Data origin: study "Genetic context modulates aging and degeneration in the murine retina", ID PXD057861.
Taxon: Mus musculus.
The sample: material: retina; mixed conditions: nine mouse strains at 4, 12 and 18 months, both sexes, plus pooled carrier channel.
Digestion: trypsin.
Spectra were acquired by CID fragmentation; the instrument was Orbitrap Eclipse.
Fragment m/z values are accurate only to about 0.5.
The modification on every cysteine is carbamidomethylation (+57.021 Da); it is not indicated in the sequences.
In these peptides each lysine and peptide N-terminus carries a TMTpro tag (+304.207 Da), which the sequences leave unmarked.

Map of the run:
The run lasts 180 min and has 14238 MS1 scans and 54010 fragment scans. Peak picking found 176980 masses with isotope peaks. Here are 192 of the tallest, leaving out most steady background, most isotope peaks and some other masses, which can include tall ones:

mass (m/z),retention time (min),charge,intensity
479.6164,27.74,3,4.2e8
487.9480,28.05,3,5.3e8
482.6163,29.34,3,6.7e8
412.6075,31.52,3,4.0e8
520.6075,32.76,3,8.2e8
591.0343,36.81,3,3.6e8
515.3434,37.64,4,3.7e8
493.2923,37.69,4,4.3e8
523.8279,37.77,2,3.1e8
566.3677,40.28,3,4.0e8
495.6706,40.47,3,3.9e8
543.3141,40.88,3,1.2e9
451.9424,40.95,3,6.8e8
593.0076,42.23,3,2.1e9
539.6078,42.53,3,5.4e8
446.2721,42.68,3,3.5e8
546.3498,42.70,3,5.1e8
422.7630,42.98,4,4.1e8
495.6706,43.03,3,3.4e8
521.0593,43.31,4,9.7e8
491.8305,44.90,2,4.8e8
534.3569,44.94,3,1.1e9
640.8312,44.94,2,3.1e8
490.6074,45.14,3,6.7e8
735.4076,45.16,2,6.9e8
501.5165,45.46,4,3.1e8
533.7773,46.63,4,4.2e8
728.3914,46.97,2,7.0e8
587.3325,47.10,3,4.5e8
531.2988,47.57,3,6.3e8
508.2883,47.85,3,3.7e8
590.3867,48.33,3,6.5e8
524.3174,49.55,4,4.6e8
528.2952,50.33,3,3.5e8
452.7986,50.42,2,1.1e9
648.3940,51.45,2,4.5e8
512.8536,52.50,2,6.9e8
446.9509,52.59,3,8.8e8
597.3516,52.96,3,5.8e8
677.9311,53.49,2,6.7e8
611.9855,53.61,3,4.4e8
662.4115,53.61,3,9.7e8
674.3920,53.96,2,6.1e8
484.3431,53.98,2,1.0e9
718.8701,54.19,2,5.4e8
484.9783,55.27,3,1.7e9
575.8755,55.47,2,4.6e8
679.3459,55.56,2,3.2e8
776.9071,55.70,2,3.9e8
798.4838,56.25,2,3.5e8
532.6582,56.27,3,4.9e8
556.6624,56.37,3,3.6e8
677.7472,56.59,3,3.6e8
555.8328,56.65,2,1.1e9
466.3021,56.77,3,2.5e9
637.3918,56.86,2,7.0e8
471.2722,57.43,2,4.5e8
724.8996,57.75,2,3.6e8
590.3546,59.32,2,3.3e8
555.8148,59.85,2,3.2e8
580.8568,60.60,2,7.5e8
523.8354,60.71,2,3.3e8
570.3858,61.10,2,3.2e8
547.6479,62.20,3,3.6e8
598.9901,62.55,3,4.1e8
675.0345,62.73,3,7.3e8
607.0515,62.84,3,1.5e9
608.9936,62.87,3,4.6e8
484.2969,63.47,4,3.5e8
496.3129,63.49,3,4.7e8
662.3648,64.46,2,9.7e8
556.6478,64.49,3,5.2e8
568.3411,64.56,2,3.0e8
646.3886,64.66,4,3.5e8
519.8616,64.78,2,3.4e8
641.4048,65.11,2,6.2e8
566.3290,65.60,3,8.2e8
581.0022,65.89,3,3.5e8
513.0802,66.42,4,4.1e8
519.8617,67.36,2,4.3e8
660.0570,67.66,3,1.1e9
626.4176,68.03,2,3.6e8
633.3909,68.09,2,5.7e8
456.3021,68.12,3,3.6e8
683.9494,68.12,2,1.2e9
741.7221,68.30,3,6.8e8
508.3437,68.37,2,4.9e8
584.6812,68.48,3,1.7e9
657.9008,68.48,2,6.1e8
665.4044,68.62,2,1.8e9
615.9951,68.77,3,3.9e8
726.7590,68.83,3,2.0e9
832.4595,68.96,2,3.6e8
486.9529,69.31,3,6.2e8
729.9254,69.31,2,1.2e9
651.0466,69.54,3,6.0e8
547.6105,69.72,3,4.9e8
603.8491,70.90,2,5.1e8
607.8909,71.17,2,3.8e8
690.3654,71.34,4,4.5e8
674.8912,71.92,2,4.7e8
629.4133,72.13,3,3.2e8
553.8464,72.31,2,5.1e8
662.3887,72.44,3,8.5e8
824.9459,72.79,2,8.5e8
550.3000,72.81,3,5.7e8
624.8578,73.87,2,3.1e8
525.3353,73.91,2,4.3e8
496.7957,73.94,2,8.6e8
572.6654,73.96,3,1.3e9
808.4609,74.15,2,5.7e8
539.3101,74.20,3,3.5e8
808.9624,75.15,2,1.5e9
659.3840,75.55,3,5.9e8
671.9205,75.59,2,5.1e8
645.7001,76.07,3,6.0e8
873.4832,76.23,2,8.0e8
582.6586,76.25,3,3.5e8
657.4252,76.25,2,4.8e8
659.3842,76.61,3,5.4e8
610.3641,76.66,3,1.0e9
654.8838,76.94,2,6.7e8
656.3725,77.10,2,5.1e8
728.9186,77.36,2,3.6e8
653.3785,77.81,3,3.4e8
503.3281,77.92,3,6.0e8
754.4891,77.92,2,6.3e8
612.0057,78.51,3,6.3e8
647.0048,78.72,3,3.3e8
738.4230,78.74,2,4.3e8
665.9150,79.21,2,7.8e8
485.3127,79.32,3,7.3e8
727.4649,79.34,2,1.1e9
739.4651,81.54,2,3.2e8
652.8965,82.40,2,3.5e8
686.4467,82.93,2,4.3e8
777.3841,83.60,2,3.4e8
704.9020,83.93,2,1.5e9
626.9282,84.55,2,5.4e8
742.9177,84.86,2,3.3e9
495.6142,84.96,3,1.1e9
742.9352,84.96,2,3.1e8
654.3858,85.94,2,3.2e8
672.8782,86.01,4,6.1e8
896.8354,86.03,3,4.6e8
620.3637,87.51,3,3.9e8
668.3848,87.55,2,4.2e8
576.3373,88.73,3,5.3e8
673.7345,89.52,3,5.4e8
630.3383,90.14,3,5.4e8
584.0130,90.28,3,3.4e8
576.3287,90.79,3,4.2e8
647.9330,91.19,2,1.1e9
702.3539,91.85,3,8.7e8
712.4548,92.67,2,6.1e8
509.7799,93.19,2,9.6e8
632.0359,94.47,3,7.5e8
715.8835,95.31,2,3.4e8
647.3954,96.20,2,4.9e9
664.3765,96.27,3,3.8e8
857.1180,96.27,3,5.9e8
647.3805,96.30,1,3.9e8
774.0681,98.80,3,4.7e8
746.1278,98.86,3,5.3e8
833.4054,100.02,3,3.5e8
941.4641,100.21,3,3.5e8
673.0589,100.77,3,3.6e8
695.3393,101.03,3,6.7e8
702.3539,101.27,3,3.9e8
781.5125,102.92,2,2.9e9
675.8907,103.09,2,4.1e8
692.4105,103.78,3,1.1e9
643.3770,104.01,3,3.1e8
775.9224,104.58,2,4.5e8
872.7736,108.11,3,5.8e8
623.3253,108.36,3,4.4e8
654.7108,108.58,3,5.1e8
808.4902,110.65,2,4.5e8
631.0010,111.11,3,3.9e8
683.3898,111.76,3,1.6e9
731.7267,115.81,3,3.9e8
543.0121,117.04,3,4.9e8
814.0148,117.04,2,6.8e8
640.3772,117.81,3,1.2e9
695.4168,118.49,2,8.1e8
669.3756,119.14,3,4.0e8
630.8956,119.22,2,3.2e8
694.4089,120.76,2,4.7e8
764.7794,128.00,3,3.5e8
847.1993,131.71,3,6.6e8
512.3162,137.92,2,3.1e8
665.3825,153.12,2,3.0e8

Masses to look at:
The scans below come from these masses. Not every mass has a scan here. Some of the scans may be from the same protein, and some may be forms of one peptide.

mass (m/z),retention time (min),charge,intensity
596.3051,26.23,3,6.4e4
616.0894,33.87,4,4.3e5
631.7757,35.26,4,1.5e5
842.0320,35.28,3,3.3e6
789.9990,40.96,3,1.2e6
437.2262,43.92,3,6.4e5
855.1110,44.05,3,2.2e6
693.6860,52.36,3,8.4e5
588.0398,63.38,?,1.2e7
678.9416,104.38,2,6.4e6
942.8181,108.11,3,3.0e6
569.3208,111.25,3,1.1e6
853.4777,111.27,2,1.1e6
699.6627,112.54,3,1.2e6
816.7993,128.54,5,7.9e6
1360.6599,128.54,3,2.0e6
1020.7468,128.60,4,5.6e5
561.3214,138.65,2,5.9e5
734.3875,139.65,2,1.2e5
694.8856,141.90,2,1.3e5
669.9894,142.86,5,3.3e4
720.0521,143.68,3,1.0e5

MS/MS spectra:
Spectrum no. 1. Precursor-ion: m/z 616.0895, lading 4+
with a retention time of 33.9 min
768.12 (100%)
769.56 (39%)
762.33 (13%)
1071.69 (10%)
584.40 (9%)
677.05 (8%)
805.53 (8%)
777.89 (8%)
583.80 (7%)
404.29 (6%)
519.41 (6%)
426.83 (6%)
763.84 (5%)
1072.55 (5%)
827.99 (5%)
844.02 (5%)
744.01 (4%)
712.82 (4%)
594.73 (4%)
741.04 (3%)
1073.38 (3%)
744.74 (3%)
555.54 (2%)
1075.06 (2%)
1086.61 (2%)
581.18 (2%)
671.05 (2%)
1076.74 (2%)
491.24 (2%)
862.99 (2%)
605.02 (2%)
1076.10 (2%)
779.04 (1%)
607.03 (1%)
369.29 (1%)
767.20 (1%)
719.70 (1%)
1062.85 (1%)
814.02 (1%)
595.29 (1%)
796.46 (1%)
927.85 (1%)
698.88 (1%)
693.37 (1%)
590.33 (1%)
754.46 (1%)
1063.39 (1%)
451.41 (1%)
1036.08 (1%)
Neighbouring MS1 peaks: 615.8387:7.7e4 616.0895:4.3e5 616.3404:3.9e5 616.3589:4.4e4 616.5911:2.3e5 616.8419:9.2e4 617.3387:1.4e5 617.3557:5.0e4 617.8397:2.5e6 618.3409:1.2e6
Peak labels: 404.29: y4^2, 519.41: y6^2 +TE, 583.80: y7^2 +E, 677.05: y9^2 +EG, 741.04: y10^2 +Q, 805.53: y11^2 +E, 426.83: b2^2 +KD, 555.54: b4^2 +EQ, 712.82: b7^2 +EGE, 827.99: b9^2 +TE
Matches: {"KDEQEGETEAERK": "99%"}

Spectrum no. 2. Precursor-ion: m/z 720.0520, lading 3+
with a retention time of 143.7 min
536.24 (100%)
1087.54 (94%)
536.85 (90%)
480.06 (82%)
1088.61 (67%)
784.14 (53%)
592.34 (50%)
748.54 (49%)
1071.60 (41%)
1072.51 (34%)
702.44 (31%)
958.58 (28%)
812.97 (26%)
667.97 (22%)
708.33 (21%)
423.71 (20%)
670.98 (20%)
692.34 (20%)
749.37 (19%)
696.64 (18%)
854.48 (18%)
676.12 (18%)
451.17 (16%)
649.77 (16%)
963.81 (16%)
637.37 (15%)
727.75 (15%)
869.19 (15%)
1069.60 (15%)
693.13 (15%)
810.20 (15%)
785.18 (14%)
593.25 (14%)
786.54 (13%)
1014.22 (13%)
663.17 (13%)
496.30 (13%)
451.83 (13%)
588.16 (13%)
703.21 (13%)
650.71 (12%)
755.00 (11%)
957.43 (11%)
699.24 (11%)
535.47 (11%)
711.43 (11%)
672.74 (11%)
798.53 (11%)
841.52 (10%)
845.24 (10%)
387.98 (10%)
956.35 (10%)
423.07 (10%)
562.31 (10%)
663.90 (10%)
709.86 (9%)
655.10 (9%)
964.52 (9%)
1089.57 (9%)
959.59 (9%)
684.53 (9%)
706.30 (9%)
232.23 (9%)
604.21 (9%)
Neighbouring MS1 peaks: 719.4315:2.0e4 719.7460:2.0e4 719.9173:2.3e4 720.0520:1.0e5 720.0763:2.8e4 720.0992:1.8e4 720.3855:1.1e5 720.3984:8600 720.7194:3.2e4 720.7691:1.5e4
Peak labels: 592.34: y7, 1087.54: y12, 748.54: b5, 958.58: b7 +PL, 480.06: b7^2, 1071.60: b8 +L, 670.98: b11^2 +PGD, 784.14: b13^2 +LL, 1014.22: b19^2, 562.31: b3-H2O, 593.25: y7 13C, 749.37: b5 13C, 959.59: b7 13C, 1072.51: b8 13C, 1088.61: y12 13C
Matches: {"MGSPAPLLPGDLLGGGSDSI": "90%"}

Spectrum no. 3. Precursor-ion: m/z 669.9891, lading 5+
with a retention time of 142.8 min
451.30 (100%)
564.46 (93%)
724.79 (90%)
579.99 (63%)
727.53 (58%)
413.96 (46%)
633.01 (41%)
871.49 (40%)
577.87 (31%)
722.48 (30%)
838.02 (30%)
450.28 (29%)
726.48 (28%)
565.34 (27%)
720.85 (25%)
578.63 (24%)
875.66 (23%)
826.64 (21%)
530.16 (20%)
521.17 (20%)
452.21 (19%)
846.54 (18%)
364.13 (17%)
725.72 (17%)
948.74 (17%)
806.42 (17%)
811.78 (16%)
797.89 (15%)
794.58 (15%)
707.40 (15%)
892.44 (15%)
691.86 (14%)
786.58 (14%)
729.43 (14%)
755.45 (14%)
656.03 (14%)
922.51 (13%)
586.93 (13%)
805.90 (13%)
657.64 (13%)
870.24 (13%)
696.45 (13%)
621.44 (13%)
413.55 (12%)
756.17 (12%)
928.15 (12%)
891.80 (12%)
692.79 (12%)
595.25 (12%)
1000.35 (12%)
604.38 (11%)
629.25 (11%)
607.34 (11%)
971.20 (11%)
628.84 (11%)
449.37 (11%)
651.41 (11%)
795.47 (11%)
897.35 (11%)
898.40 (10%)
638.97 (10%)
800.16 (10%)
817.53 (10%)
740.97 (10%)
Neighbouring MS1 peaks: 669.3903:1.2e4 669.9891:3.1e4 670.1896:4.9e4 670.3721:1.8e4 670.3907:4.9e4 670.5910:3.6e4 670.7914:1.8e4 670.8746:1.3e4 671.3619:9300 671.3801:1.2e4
Peak labels: 451.30: y1 +K, 564.46: y2 +L, 722.48: y4 +SA, 846.54: y13^2, 727.53: b4, 826.64: b5 +V, 413.96: b5^2, 577.87: b8^2 +AQE, 948.74: y6 or b15^2, 452.21: y1 13C, 565.34: y2 13C
Matches: {"VPILVAQEGDSLQQLNDSSVIISALK": "90%"}

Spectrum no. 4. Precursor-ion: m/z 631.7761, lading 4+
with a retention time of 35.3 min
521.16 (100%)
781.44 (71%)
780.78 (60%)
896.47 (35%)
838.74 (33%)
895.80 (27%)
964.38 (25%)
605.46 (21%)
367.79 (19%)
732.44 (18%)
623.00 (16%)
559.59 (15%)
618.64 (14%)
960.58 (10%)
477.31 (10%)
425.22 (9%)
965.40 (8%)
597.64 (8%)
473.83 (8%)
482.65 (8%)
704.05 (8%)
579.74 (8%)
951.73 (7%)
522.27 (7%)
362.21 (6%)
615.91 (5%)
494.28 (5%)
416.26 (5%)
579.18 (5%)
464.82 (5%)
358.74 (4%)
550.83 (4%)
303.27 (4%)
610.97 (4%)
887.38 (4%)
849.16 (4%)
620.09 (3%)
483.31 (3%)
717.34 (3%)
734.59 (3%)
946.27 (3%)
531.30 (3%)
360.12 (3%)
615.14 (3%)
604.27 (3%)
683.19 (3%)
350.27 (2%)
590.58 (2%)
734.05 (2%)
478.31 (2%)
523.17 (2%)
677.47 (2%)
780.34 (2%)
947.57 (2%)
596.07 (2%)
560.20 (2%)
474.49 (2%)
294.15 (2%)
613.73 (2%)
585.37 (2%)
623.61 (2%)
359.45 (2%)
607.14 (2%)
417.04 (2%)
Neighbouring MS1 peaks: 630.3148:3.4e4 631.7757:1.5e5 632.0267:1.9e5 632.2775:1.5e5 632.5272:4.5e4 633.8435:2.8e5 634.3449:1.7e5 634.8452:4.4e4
Peak labels: 531.30: y4, 732.44: y12^2, 780.78: y13^2 +P, 521.16: y13^3, 838.74: y14^2 +D, 895.80: y15^2 +D, 960.58: y16^2 +E, 362.21: b1 +G, 477.31: b2 +D, 605.46: b3 +Q, 425.22: b5^2 +ED, 964.38: b6 +D, 717.34: b4-NH3, 367.79: b4^2 or y9-H2O^3, 559.59: y14^3 or y9^2, 478.31: b2 13C, 965.40: b6 13C
Matches: {"GDQEDDPGCQEDVDEAERR": "99%"}

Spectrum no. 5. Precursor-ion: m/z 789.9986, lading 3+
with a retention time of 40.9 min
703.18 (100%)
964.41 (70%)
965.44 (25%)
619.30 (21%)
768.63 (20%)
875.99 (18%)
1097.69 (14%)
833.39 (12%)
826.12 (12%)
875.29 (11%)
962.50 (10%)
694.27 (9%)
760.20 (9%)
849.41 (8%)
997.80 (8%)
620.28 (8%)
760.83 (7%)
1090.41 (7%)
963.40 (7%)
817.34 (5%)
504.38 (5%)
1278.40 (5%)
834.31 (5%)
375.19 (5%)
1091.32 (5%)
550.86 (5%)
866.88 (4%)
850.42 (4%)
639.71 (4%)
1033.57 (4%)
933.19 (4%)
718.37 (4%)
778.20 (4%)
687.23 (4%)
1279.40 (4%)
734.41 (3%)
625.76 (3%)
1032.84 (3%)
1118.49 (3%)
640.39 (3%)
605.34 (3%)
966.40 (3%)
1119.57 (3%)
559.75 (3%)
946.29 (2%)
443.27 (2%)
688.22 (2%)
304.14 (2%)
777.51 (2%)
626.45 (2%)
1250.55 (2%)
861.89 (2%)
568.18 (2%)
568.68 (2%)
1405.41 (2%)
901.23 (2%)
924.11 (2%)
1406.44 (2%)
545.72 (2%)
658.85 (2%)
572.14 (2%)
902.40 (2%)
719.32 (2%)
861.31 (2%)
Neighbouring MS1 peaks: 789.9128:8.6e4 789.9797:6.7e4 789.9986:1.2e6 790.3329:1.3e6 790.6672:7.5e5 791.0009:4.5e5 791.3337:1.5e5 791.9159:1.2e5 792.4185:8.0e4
Compared with scan 4, the neutral mass is about 156.10 Da lighter. Recurring here: that scan's b3 and b6. Shifted by that mass, divided by the ion's charge: that scan's y4 to 375.19 (y3 here), y13^2 to 703.18 (y12^2 here), y14^2 to 760.20 (y13^2 here).
Peak labels: 304.14: y2 +ER, 375.19: y3 +A, 504.38: y4 +E, 619.30: y5 +D, 718.37: y6 +V, 833.39: y7 +D, 962.50: y8 +E, 1090.41: y9 +Q, 1250.55: y10 +C, 625.76: y10^2, 703.18: y12^2 +PG, 760.20: y13^2 +D, 605.34: b3 +GDQ, 734.41: b4 +E, 849.41: b5 +D, 964.41: b6 +D, 1118.49: b8 +PG, 1278.40: b9 +C, 639.71: b9^2, 768.63: b11^2 +QE, 826.12: b12^2 +D, 875.29: b13^2 +V, 997.80: b15^2 +DE, 1032.84: b16^2 +A, 1097.69: b17^2 +E, 694.27: y12-NH3^2 or y12-H2O^2, 620.28: y5 13C, 719.32: y6 13C, 834.31: y7 13C, 850.42: b5 13C, 963.40: y8 13C, 965.44: b6 13C, 1091.32: y9 13C, 1119.57: b8 13C, 1279.40: b9 13C
Matches: {"GDQEDDPGCQEDVDEAER": "99%"}

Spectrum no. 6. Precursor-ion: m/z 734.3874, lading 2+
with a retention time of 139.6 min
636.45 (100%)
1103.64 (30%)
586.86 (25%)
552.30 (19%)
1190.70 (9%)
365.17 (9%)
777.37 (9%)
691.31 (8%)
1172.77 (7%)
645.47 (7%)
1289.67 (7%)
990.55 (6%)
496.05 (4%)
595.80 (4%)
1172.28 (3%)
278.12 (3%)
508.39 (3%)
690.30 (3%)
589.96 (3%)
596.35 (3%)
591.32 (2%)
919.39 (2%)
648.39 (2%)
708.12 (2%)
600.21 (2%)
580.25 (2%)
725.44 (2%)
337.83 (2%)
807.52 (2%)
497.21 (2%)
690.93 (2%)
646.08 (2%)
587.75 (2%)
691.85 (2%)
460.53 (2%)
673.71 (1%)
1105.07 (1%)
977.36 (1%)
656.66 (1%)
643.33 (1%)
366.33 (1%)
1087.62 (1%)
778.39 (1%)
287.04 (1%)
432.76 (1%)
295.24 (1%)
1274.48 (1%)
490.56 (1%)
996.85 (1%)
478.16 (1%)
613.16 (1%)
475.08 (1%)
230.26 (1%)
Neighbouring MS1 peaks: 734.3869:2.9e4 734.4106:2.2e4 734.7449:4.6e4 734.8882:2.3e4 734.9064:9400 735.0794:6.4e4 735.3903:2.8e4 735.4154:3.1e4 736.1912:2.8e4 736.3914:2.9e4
Peak labels: 278.12: y2 +VC, 365.17: y3 +S, 777.37: y7, 691.31: b3 +WSL, 919.39: b5 +PM, 990.55: b6 +A, 1103.64: b7 +L, 1190.70: b8 +S, 1289.67: b9 +V, 1172.77: b8-H2O, 366.33: y3 13C, 778.39: y7 13C
Matches: {"WSLPMALSVC": "99%"}

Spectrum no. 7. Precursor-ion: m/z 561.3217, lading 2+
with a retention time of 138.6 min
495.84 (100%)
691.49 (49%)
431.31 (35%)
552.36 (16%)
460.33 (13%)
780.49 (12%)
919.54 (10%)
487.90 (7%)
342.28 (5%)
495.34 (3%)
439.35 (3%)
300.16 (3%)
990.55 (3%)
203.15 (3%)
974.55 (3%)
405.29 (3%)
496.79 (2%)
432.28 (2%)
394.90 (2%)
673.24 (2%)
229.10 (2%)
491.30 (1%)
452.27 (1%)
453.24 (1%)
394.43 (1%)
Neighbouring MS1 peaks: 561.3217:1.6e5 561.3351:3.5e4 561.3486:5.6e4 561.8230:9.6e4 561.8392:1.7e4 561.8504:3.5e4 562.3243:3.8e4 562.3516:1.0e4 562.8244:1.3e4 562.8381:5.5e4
Relative to scan 6, this peptide measures about 346.13 Da lighter. The peaks in common include scan 6's b3, b5 and b6. Moved by the same mass: that scan's y7 to 431.31 (y4 here).
Peak labels: 203.15: y2 +AL, 431.31: y4 +PM, 491.30: b1 +W, 691.49: b3 +SL, 919.54: b5 +PM, 990.55: b6 +A, 552.36: p-H2O^2, 432.28: y4 13C
Matches: {"WSLPMAL": "98%"}

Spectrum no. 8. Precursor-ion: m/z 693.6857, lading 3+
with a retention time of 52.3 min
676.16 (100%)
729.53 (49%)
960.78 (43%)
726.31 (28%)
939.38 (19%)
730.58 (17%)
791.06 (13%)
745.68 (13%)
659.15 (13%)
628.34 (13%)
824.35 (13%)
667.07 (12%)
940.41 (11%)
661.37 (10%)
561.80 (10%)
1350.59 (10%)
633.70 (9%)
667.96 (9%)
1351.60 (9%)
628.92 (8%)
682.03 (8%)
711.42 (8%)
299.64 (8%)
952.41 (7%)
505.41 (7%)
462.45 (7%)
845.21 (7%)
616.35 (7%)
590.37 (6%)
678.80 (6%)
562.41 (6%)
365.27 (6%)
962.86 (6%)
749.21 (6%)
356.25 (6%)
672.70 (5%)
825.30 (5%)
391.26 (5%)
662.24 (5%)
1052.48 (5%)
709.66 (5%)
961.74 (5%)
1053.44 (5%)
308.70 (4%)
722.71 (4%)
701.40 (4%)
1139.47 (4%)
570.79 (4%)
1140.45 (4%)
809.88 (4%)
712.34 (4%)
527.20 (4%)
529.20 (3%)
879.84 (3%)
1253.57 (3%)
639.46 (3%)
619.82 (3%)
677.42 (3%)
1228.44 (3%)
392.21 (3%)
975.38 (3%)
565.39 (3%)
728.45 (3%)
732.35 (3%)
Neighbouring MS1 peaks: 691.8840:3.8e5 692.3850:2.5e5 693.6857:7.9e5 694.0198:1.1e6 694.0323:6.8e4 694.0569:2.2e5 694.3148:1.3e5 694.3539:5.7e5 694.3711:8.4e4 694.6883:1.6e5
Peak labels: 391.26: y3 +SER, 590.37: y5 +QA, 661.37: y6 +A, 824.35: y7 +Y, 939.38: y8 +D, 1052.48: y9 +L, 1139.47: y10 +S, 1253.57: y11 +N, 1350.59: y12 +P, 676.16: y12^2, 732.35: y13^2 +L, 529.20: b2 +SH, 616.35: b3 +S, 308.70: b3^2, 729.53: b4 +L, 365.27: b4^2, 628.34: b9^2, 745.68: b11^2 +YA, 711.42: b4-H2O, 662.24: y6 13C, 712.34: b4-H2O 13C, 730.58: b4 13C, 825.30: y7 13C, 1351.60: y12 13C
Matches: {"SHSLPNSLDYAQASER": "99%"}

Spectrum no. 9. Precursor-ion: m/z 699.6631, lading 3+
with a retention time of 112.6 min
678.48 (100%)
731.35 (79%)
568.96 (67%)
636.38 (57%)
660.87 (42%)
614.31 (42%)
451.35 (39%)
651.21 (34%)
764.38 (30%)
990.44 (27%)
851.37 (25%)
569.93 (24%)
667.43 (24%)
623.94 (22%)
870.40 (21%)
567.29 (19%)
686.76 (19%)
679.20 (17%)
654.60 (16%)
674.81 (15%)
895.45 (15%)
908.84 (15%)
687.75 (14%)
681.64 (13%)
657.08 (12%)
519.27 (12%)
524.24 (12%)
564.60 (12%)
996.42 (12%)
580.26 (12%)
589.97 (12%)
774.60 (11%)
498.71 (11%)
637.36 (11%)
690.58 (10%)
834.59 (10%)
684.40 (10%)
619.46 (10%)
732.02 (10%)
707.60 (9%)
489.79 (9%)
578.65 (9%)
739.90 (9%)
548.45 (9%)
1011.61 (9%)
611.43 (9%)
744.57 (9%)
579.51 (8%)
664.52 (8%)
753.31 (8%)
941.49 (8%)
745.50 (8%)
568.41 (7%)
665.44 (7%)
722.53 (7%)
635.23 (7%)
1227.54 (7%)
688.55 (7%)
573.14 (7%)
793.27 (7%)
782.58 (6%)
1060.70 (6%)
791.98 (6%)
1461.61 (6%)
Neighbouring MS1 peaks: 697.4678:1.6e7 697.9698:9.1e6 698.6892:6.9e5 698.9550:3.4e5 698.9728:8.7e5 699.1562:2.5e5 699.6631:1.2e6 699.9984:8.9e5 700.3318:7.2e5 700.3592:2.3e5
Peak labels: 636.38: y6, 870.40: y8 +YA, 941.49: y9 +A, 764.38: b4, 895.45: b5 +M, 996.42: b6 +T, 1227.54: b8 +CA, 614.31: b8^2, 1461.61: b10 +YA, 731.35: b10^2, 908.84: b14^2, 990.44: b15^2 +Y, 722.53: b10-H2O^2, 451.35: a2
Matches: {"SSWVMTCAYAPSGNYV": "99%"}

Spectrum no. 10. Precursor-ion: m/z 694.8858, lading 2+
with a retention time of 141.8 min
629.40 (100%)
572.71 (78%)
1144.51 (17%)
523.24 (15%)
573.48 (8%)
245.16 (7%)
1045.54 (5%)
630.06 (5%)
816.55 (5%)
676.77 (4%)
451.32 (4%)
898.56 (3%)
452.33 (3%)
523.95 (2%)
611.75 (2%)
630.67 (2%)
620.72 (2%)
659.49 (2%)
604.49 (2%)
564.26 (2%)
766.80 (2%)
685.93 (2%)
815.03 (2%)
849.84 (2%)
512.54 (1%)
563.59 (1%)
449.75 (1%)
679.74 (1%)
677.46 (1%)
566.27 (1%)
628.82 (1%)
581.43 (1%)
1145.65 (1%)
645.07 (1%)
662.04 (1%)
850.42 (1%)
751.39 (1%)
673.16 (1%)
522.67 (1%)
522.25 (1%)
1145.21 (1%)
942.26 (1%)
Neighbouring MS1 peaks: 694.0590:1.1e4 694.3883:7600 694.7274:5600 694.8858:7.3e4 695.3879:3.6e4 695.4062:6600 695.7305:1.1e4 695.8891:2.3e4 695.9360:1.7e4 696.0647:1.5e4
Peak labels: 245.16: y2 +LL, 898.56: b5, 1045.54: b6 +F, 1144.51: b7 +V
Matches: {"FSTEEFVLL": "90%"}

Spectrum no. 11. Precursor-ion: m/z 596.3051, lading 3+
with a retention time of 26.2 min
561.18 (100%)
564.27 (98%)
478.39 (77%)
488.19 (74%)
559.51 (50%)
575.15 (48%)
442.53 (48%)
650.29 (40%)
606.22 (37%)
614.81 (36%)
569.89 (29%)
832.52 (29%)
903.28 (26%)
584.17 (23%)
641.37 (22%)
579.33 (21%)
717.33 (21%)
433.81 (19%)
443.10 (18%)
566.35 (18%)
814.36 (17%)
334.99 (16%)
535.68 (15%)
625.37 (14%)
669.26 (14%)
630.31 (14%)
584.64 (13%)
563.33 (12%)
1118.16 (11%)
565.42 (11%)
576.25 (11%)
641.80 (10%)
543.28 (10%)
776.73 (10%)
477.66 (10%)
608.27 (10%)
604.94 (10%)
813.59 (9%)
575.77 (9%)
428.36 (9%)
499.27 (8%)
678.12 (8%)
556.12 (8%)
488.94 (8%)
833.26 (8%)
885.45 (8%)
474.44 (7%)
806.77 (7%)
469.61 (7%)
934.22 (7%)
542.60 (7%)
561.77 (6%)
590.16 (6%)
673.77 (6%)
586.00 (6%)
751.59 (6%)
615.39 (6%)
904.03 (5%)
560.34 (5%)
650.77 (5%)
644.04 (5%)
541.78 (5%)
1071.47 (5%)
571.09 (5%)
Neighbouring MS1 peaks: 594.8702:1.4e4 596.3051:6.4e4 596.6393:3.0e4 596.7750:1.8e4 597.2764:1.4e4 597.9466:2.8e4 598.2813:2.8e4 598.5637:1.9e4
Peak labels: 488.19: y4, 630.31: y6 +AA, 717.33: y7 +S, 832.52: y8 +D, 903.28: y9 +A, 499.27: b2 +HG, 669.26: b4 +VA, 478.39: b7^2 +SQA, 535.68: b8^2 +D, 579.33: b9^2 +S, 614.81: b10^2 +A, 650.29: b11^2 +A, 885.45: y9-H2O, 442.53: b6^2 or b1, 559.51: y5 or y11^2, 641.37: b11-H2O^2 or a4
Matches: {"HGVASQADSAAPSER": "99%"}

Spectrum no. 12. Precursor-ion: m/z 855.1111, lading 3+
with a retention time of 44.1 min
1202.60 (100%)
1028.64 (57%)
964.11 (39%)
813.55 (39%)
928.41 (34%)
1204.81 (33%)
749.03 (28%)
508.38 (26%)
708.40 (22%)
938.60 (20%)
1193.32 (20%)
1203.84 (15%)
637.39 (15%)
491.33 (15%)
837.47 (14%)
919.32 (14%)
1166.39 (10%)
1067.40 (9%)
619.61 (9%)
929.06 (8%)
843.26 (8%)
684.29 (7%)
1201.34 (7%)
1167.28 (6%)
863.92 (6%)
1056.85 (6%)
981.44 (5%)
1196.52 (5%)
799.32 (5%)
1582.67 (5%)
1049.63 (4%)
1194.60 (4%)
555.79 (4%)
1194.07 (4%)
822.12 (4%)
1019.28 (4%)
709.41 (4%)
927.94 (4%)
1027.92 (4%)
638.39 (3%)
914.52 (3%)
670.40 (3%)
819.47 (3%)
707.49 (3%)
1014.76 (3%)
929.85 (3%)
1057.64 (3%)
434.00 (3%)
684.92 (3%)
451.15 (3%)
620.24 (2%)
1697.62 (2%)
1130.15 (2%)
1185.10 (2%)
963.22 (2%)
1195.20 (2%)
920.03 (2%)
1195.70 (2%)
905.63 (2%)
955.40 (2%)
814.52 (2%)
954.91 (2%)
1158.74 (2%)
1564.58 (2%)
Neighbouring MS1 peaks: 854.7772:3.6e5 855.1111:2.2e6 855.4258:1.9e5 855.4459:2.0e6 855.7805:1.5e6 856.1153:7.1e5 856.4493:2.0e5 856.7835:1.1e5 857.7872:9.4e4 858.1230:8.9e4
Peak labels: 508.38: y2 +GK, 637.39: y3 +E, 708.40: y4 +A, 837.47: y5 +E, 938.60: y6 +T, 1067.40: y7 +E, 1196.52: y8 +E, 1582.67: y11 +EQE, 981.44: b3 +KED, 555.79: b4^2 +E, 749.03: b7^2 +QEE, 813.55: b8^2 +E, 863.92: b9^2 +T, 928.41: b10^2 +E, 964.11: b11^2 +A, 1028.64: b12^2 +E, 819.47: y5-H2O, 919.32: b10-H2O^2, 491.33: y2-NH3 or b3^2, 638.39: y3 13C, 709.41: y4 13C
Matches: {"KEDEQEEETEAEGK": "99%"}

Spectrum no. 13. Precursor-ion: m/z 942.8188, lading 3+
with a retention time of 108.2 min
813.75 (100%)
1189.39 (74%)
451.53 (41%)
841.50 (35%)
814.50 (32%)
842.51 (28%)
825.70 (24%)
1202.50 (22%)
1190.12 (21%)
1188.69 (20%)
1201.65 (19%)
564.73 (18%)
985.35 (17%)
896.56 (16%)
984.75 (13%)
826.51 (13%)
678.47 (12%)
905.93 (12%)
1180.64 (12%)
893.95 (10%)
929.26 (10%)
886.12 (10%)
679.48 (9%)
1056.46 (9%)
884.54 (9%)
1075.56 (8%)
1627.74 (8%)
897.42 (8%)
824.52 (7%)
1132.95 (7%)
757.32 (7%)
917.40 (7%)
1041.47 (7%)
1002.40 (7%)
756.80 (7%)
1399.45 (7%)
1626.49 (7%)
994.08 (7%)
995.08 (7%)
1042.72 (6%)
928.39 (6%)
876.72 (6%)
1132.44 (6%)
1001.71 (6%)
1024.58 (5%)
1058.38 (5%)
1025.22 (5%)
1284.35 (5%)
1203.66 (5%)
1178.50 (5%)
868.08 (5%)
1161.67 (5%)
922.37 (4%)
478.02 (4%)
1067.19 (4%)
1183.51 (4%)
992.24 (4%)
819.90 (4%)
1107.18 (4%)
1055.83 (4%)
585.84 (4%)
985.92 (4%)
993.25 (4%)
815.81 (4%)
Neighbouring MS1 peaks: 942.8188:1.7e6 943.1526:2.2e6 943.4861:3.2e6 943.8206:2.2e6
Peak labels: 451.53: y1 +K, 564.73: y2 +L, 678.47: y3 +N, 841.50: y4 +Y, 478.02: y5^2 +I, 1041.47: y6 +S, 1201.65: y7 +C, 886.12: y13^2, 1001.71: y15^2 +AC, 1132.95: y17^2 +YV, 825.70: b5, 896.56: b6 +A, 1056.46: b7 +C, 813.75: b13^2, 1188.69: b19^2, 824.52: y4-NH3, 1024.58: y6-NH3, 1180.64: y18-H2O^2, 884.54: b14-H2O^2, 984.75: b16-H2O^2, 826.51: b5 13C, 897.42: b6 13C
Matches: {"SGNYVACGGLDNICSIYNLK": "99%"}

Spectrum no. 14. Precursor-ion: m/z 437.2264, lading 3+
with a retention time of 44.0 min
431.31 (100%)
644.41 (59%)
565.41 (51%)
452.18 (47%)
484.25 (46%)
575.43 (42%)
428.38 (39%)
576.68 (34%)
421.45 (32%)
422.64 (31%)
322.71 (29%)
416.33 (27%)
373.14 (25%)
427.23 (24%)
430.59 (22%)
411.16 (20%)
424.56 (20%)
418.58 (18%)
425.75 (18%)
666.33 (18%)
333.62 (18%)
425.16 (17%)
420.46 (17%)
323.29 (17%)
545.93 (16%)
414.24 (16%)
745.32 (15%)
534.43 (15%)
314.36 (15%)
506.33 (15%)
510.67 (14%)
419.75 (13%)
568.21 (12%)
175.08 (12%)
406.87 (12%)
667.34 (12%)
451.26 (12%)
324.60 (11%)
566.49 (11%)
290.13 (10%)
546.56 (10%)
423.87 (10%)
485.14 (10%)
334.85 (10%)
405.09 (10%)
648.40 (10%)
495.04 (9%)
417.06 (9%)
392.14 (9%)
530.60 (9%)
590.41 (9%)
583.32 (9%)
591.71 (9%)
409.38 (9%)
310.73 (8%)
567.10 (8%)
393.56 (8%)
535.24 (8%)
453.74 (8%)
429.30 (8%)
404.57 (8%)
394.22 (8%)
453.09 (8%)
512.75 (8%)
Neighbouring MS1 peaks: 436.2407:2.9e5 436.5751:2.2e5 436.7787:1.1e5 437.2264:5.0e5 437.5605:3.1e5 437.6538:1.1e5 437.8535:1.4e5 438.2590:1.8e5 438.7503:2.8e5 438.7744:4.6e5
Peak labels: 175.08: y1 +R, 290.13: y2 +D, 427.23: y3 +H, 484.25: y4 +G, 644.41: y5 +C, 322.71: y5^2, 745.32: y6 +T, 373.14: y6^2, 452.18: b1 +F, 565.41: b2 +L, 666.33: b3 +T, 568.21: b7^2, 648.40: b3-H2O, 431.31: p-H2O^3, 453.09: b1 13C, 485.14: y4 13C, 566.49: b2 13C
Matches: {"FLTCGHDR": "99%"}

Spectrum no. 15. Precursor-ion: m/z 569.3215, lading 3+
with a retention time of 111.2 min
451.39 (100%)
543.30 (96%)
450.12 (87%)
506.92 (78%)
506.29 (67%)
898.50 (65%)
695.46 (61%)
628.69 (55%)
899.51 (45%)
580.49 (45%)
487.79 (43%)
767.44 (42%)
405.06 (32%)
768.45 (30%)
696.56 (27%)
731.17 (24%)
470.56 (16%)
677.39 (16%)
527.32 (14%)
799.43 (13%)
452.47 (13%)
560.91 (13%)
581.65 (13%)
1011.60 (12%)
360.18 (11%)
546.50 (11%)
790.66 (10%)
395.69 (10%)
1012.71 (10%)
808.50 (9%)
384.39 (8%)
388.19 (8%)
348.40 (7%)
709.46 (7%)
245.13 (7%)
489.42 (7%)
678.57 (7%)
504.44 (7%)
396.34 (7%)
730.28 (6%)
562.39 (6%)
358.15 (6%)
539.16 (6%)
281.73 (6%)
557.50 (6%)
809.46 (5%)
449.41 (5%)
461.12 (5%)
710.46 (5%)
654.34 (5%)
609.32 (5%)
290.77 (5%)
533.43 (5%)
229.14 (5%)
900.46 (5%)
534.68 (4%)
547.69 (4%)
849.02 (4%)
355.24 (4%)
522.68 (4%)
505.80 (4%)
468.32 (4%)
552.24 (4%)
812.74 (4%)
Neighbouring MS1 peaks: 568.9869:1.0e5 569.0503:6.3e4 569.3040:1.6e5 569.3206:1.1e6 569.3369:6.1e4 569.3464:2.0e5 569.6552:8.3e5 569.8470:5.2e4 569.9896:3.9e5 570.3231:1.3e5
Peak labels: 451.39: y1 +K, 580.49: y2 +E, 290.77: y2^2, 695.46: y3 +D, 348.40: y3^2, 808.50: y4 +L, 405.06: y4^2, 470.56: y5^2 +M, 468.32: b1 +Y, 654.34: b2 +W, 767.44: b3 +L, 384.39: b3^2, 898.50: b4 +M, 450.12: b4^2, 1011.60: b5 +L, 506.29: b5^2, 628.69: b7^2 +DE, 562.39: y2-H2O, 677.39: y3-H2O, 452.47: y1 13C, 581.65: y2 13C, 678.57: y3-H2O 13C, 696.56: y3 13C, 809.46: y4 13C, 899.51: b4 13C, 1012.71: b5 13C
Matches: {"YWLMLDEK": "99%"}

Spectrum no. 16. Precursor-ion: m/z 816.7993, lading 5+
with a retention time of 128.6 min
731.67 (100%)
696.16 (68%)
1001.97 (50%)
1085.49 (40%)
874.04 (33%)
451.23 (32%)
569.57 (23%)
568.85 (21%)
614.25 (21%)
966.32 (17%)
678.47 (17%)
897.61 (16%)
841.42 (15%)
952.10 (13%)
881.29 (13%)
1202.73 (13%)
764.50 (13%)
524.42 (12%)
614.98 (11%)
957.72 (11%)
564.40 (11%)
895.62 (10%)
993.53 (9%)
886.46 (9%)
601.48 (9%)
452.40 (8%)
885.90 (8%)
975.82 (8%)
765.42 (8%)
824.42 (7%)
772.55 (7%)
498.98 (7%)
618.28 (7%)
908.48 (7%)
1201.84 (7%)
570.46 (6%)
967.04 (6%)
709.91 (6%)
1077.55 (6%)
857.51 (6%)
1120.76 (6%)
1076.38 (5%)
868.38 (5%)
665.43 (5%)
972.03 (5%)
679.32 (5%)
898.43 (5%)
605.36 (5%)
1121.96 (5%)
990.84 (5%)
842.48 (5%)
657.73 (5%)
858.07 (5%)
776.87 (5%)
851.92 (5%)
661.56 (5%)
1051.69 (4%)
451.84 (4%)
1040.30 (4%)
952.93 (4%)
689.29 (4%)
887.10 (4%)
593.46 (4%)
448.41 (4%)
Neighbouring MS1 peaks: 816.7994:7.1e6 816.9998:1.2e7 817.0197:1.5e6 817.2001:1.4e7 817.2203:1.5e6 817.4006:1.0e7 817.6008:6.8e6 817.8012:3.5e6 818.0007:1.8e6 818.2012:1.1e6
Compared with scan 13, this peptide measures about 1253.53 Da heavier. Recurring here: that scan's y2, y3, y4, y7, y13^2 and y15^2.
Peak labels: 564.40: y2 +LK, 678.47: y3 +N, 841.42: y4 +Y, 1201.84: y7 +CSI, 601.48: y7^2, 885.90: y13^2, 966.32: y14^2 +C, 1001.97: y15^2 +A, 665.43: b3 +SSW, 764.50: b4 +V, 895.62: b5 +M, 696.16: b9^2, 731.67: b10^2 +A, 451.23: y1 or a2, 679.32: y3 13C, 765.42: b4 13C, 842.48: y4 13C
Matches: {"SSWVMTCAYAPSGNYVACGGLDNICSIYNLK": "90%"}

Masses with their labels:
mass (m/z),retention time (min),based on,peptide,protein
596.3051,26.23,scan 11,HGVASQADSAAPSER,Dnajc2
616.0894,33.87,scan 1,KDEQEGETEAERK,Slc24a1
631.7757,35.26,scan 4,GDQEDDPGCQEDVDEAERR,Slc24a1
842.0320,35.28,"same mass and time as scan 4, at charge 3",GDQEDDPGCQEDVDEAERR,Slc24a1
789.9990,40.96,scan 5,GDQEDDPGCQEDVDEAER,Slc24a1
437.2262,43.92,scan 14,FLTCGHDR,Eml3
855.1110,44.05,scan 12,KEDEQEEETEAEGK,Slc24a1
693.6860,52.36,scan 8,SHSLPNSLDYAQASER,Rmdn3
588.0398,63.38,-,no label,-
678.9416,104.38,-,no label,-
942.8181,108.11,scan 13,SGNYVACGGLDNICSIYNLK,Gnb1 (or a close relative)
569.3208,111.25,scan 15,YWLMLDEK,Ptges2
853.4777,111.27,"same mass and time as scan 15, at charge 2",YWLMLDEK,Ptges2
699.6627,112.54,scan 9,SSWVMTCAYAPSGNYV,Gnb1 (or a close relative)
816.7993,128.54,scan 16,SSWVMTCAYAPSGNYVACGGLDNICSIYNLK,Gnb1 (or a close relative)
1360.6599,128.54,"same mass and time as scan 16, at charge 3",SSWVMTCAYAPSGNYVACGGLDNICSIYNLK,Gnb1 (or a close relative)
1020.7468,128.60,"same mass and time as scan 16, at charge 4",SSWVMTCAYAPSGNYVACGGLDNICSIYNLK,Gnb1 (or a close relative)
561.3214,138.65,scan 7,WSLPMAL,Sdhc
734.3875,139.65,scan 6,WSLPMALSVC,Sdhc
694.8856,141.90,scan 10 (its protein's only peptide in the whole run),FSTEEFVLL,Atg4c (rests on one peptide)
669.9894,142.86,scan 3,VPILVAQEGDSLQQLNDSSVIISALK,Ptges2
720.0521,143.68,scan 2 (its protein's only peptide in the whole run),MGSPAPLLPGDLLGGGSDSI,Tnrc6b (rests on one peptide)

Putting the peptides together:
- Scans 1, 4, 5 and 12: 4 peptides of Sodium/potassium/calcium exchanger 1 (Slc24a1, Q91WD8). These scans cover residues 701-719 and 737-762 of its 1130 residues.
- Scans 3 and 15: 2 peptides of Prostaglandin E synthase 2 (Ptges2, Q8BWM0). These scans cover residues 147-172 and 208-215 of its 384 residues.
- Scans 6 and 7: 2 peptides of Succinate dehydrogenase cytochrome b560 subunit, mitochondrial (Sdhc, Q9CZB0). These scans cover residues 61-70 of its 169 residues.
- Scans 9, 13 and 16: 3 peptides of Guanine nucleotide-binding protein G(I)/G(S)/G(T) subunit beta-1 (Gnb1, P62874). These scans cover residues 97-127 of its 340 residues. Each could also come from a close relative.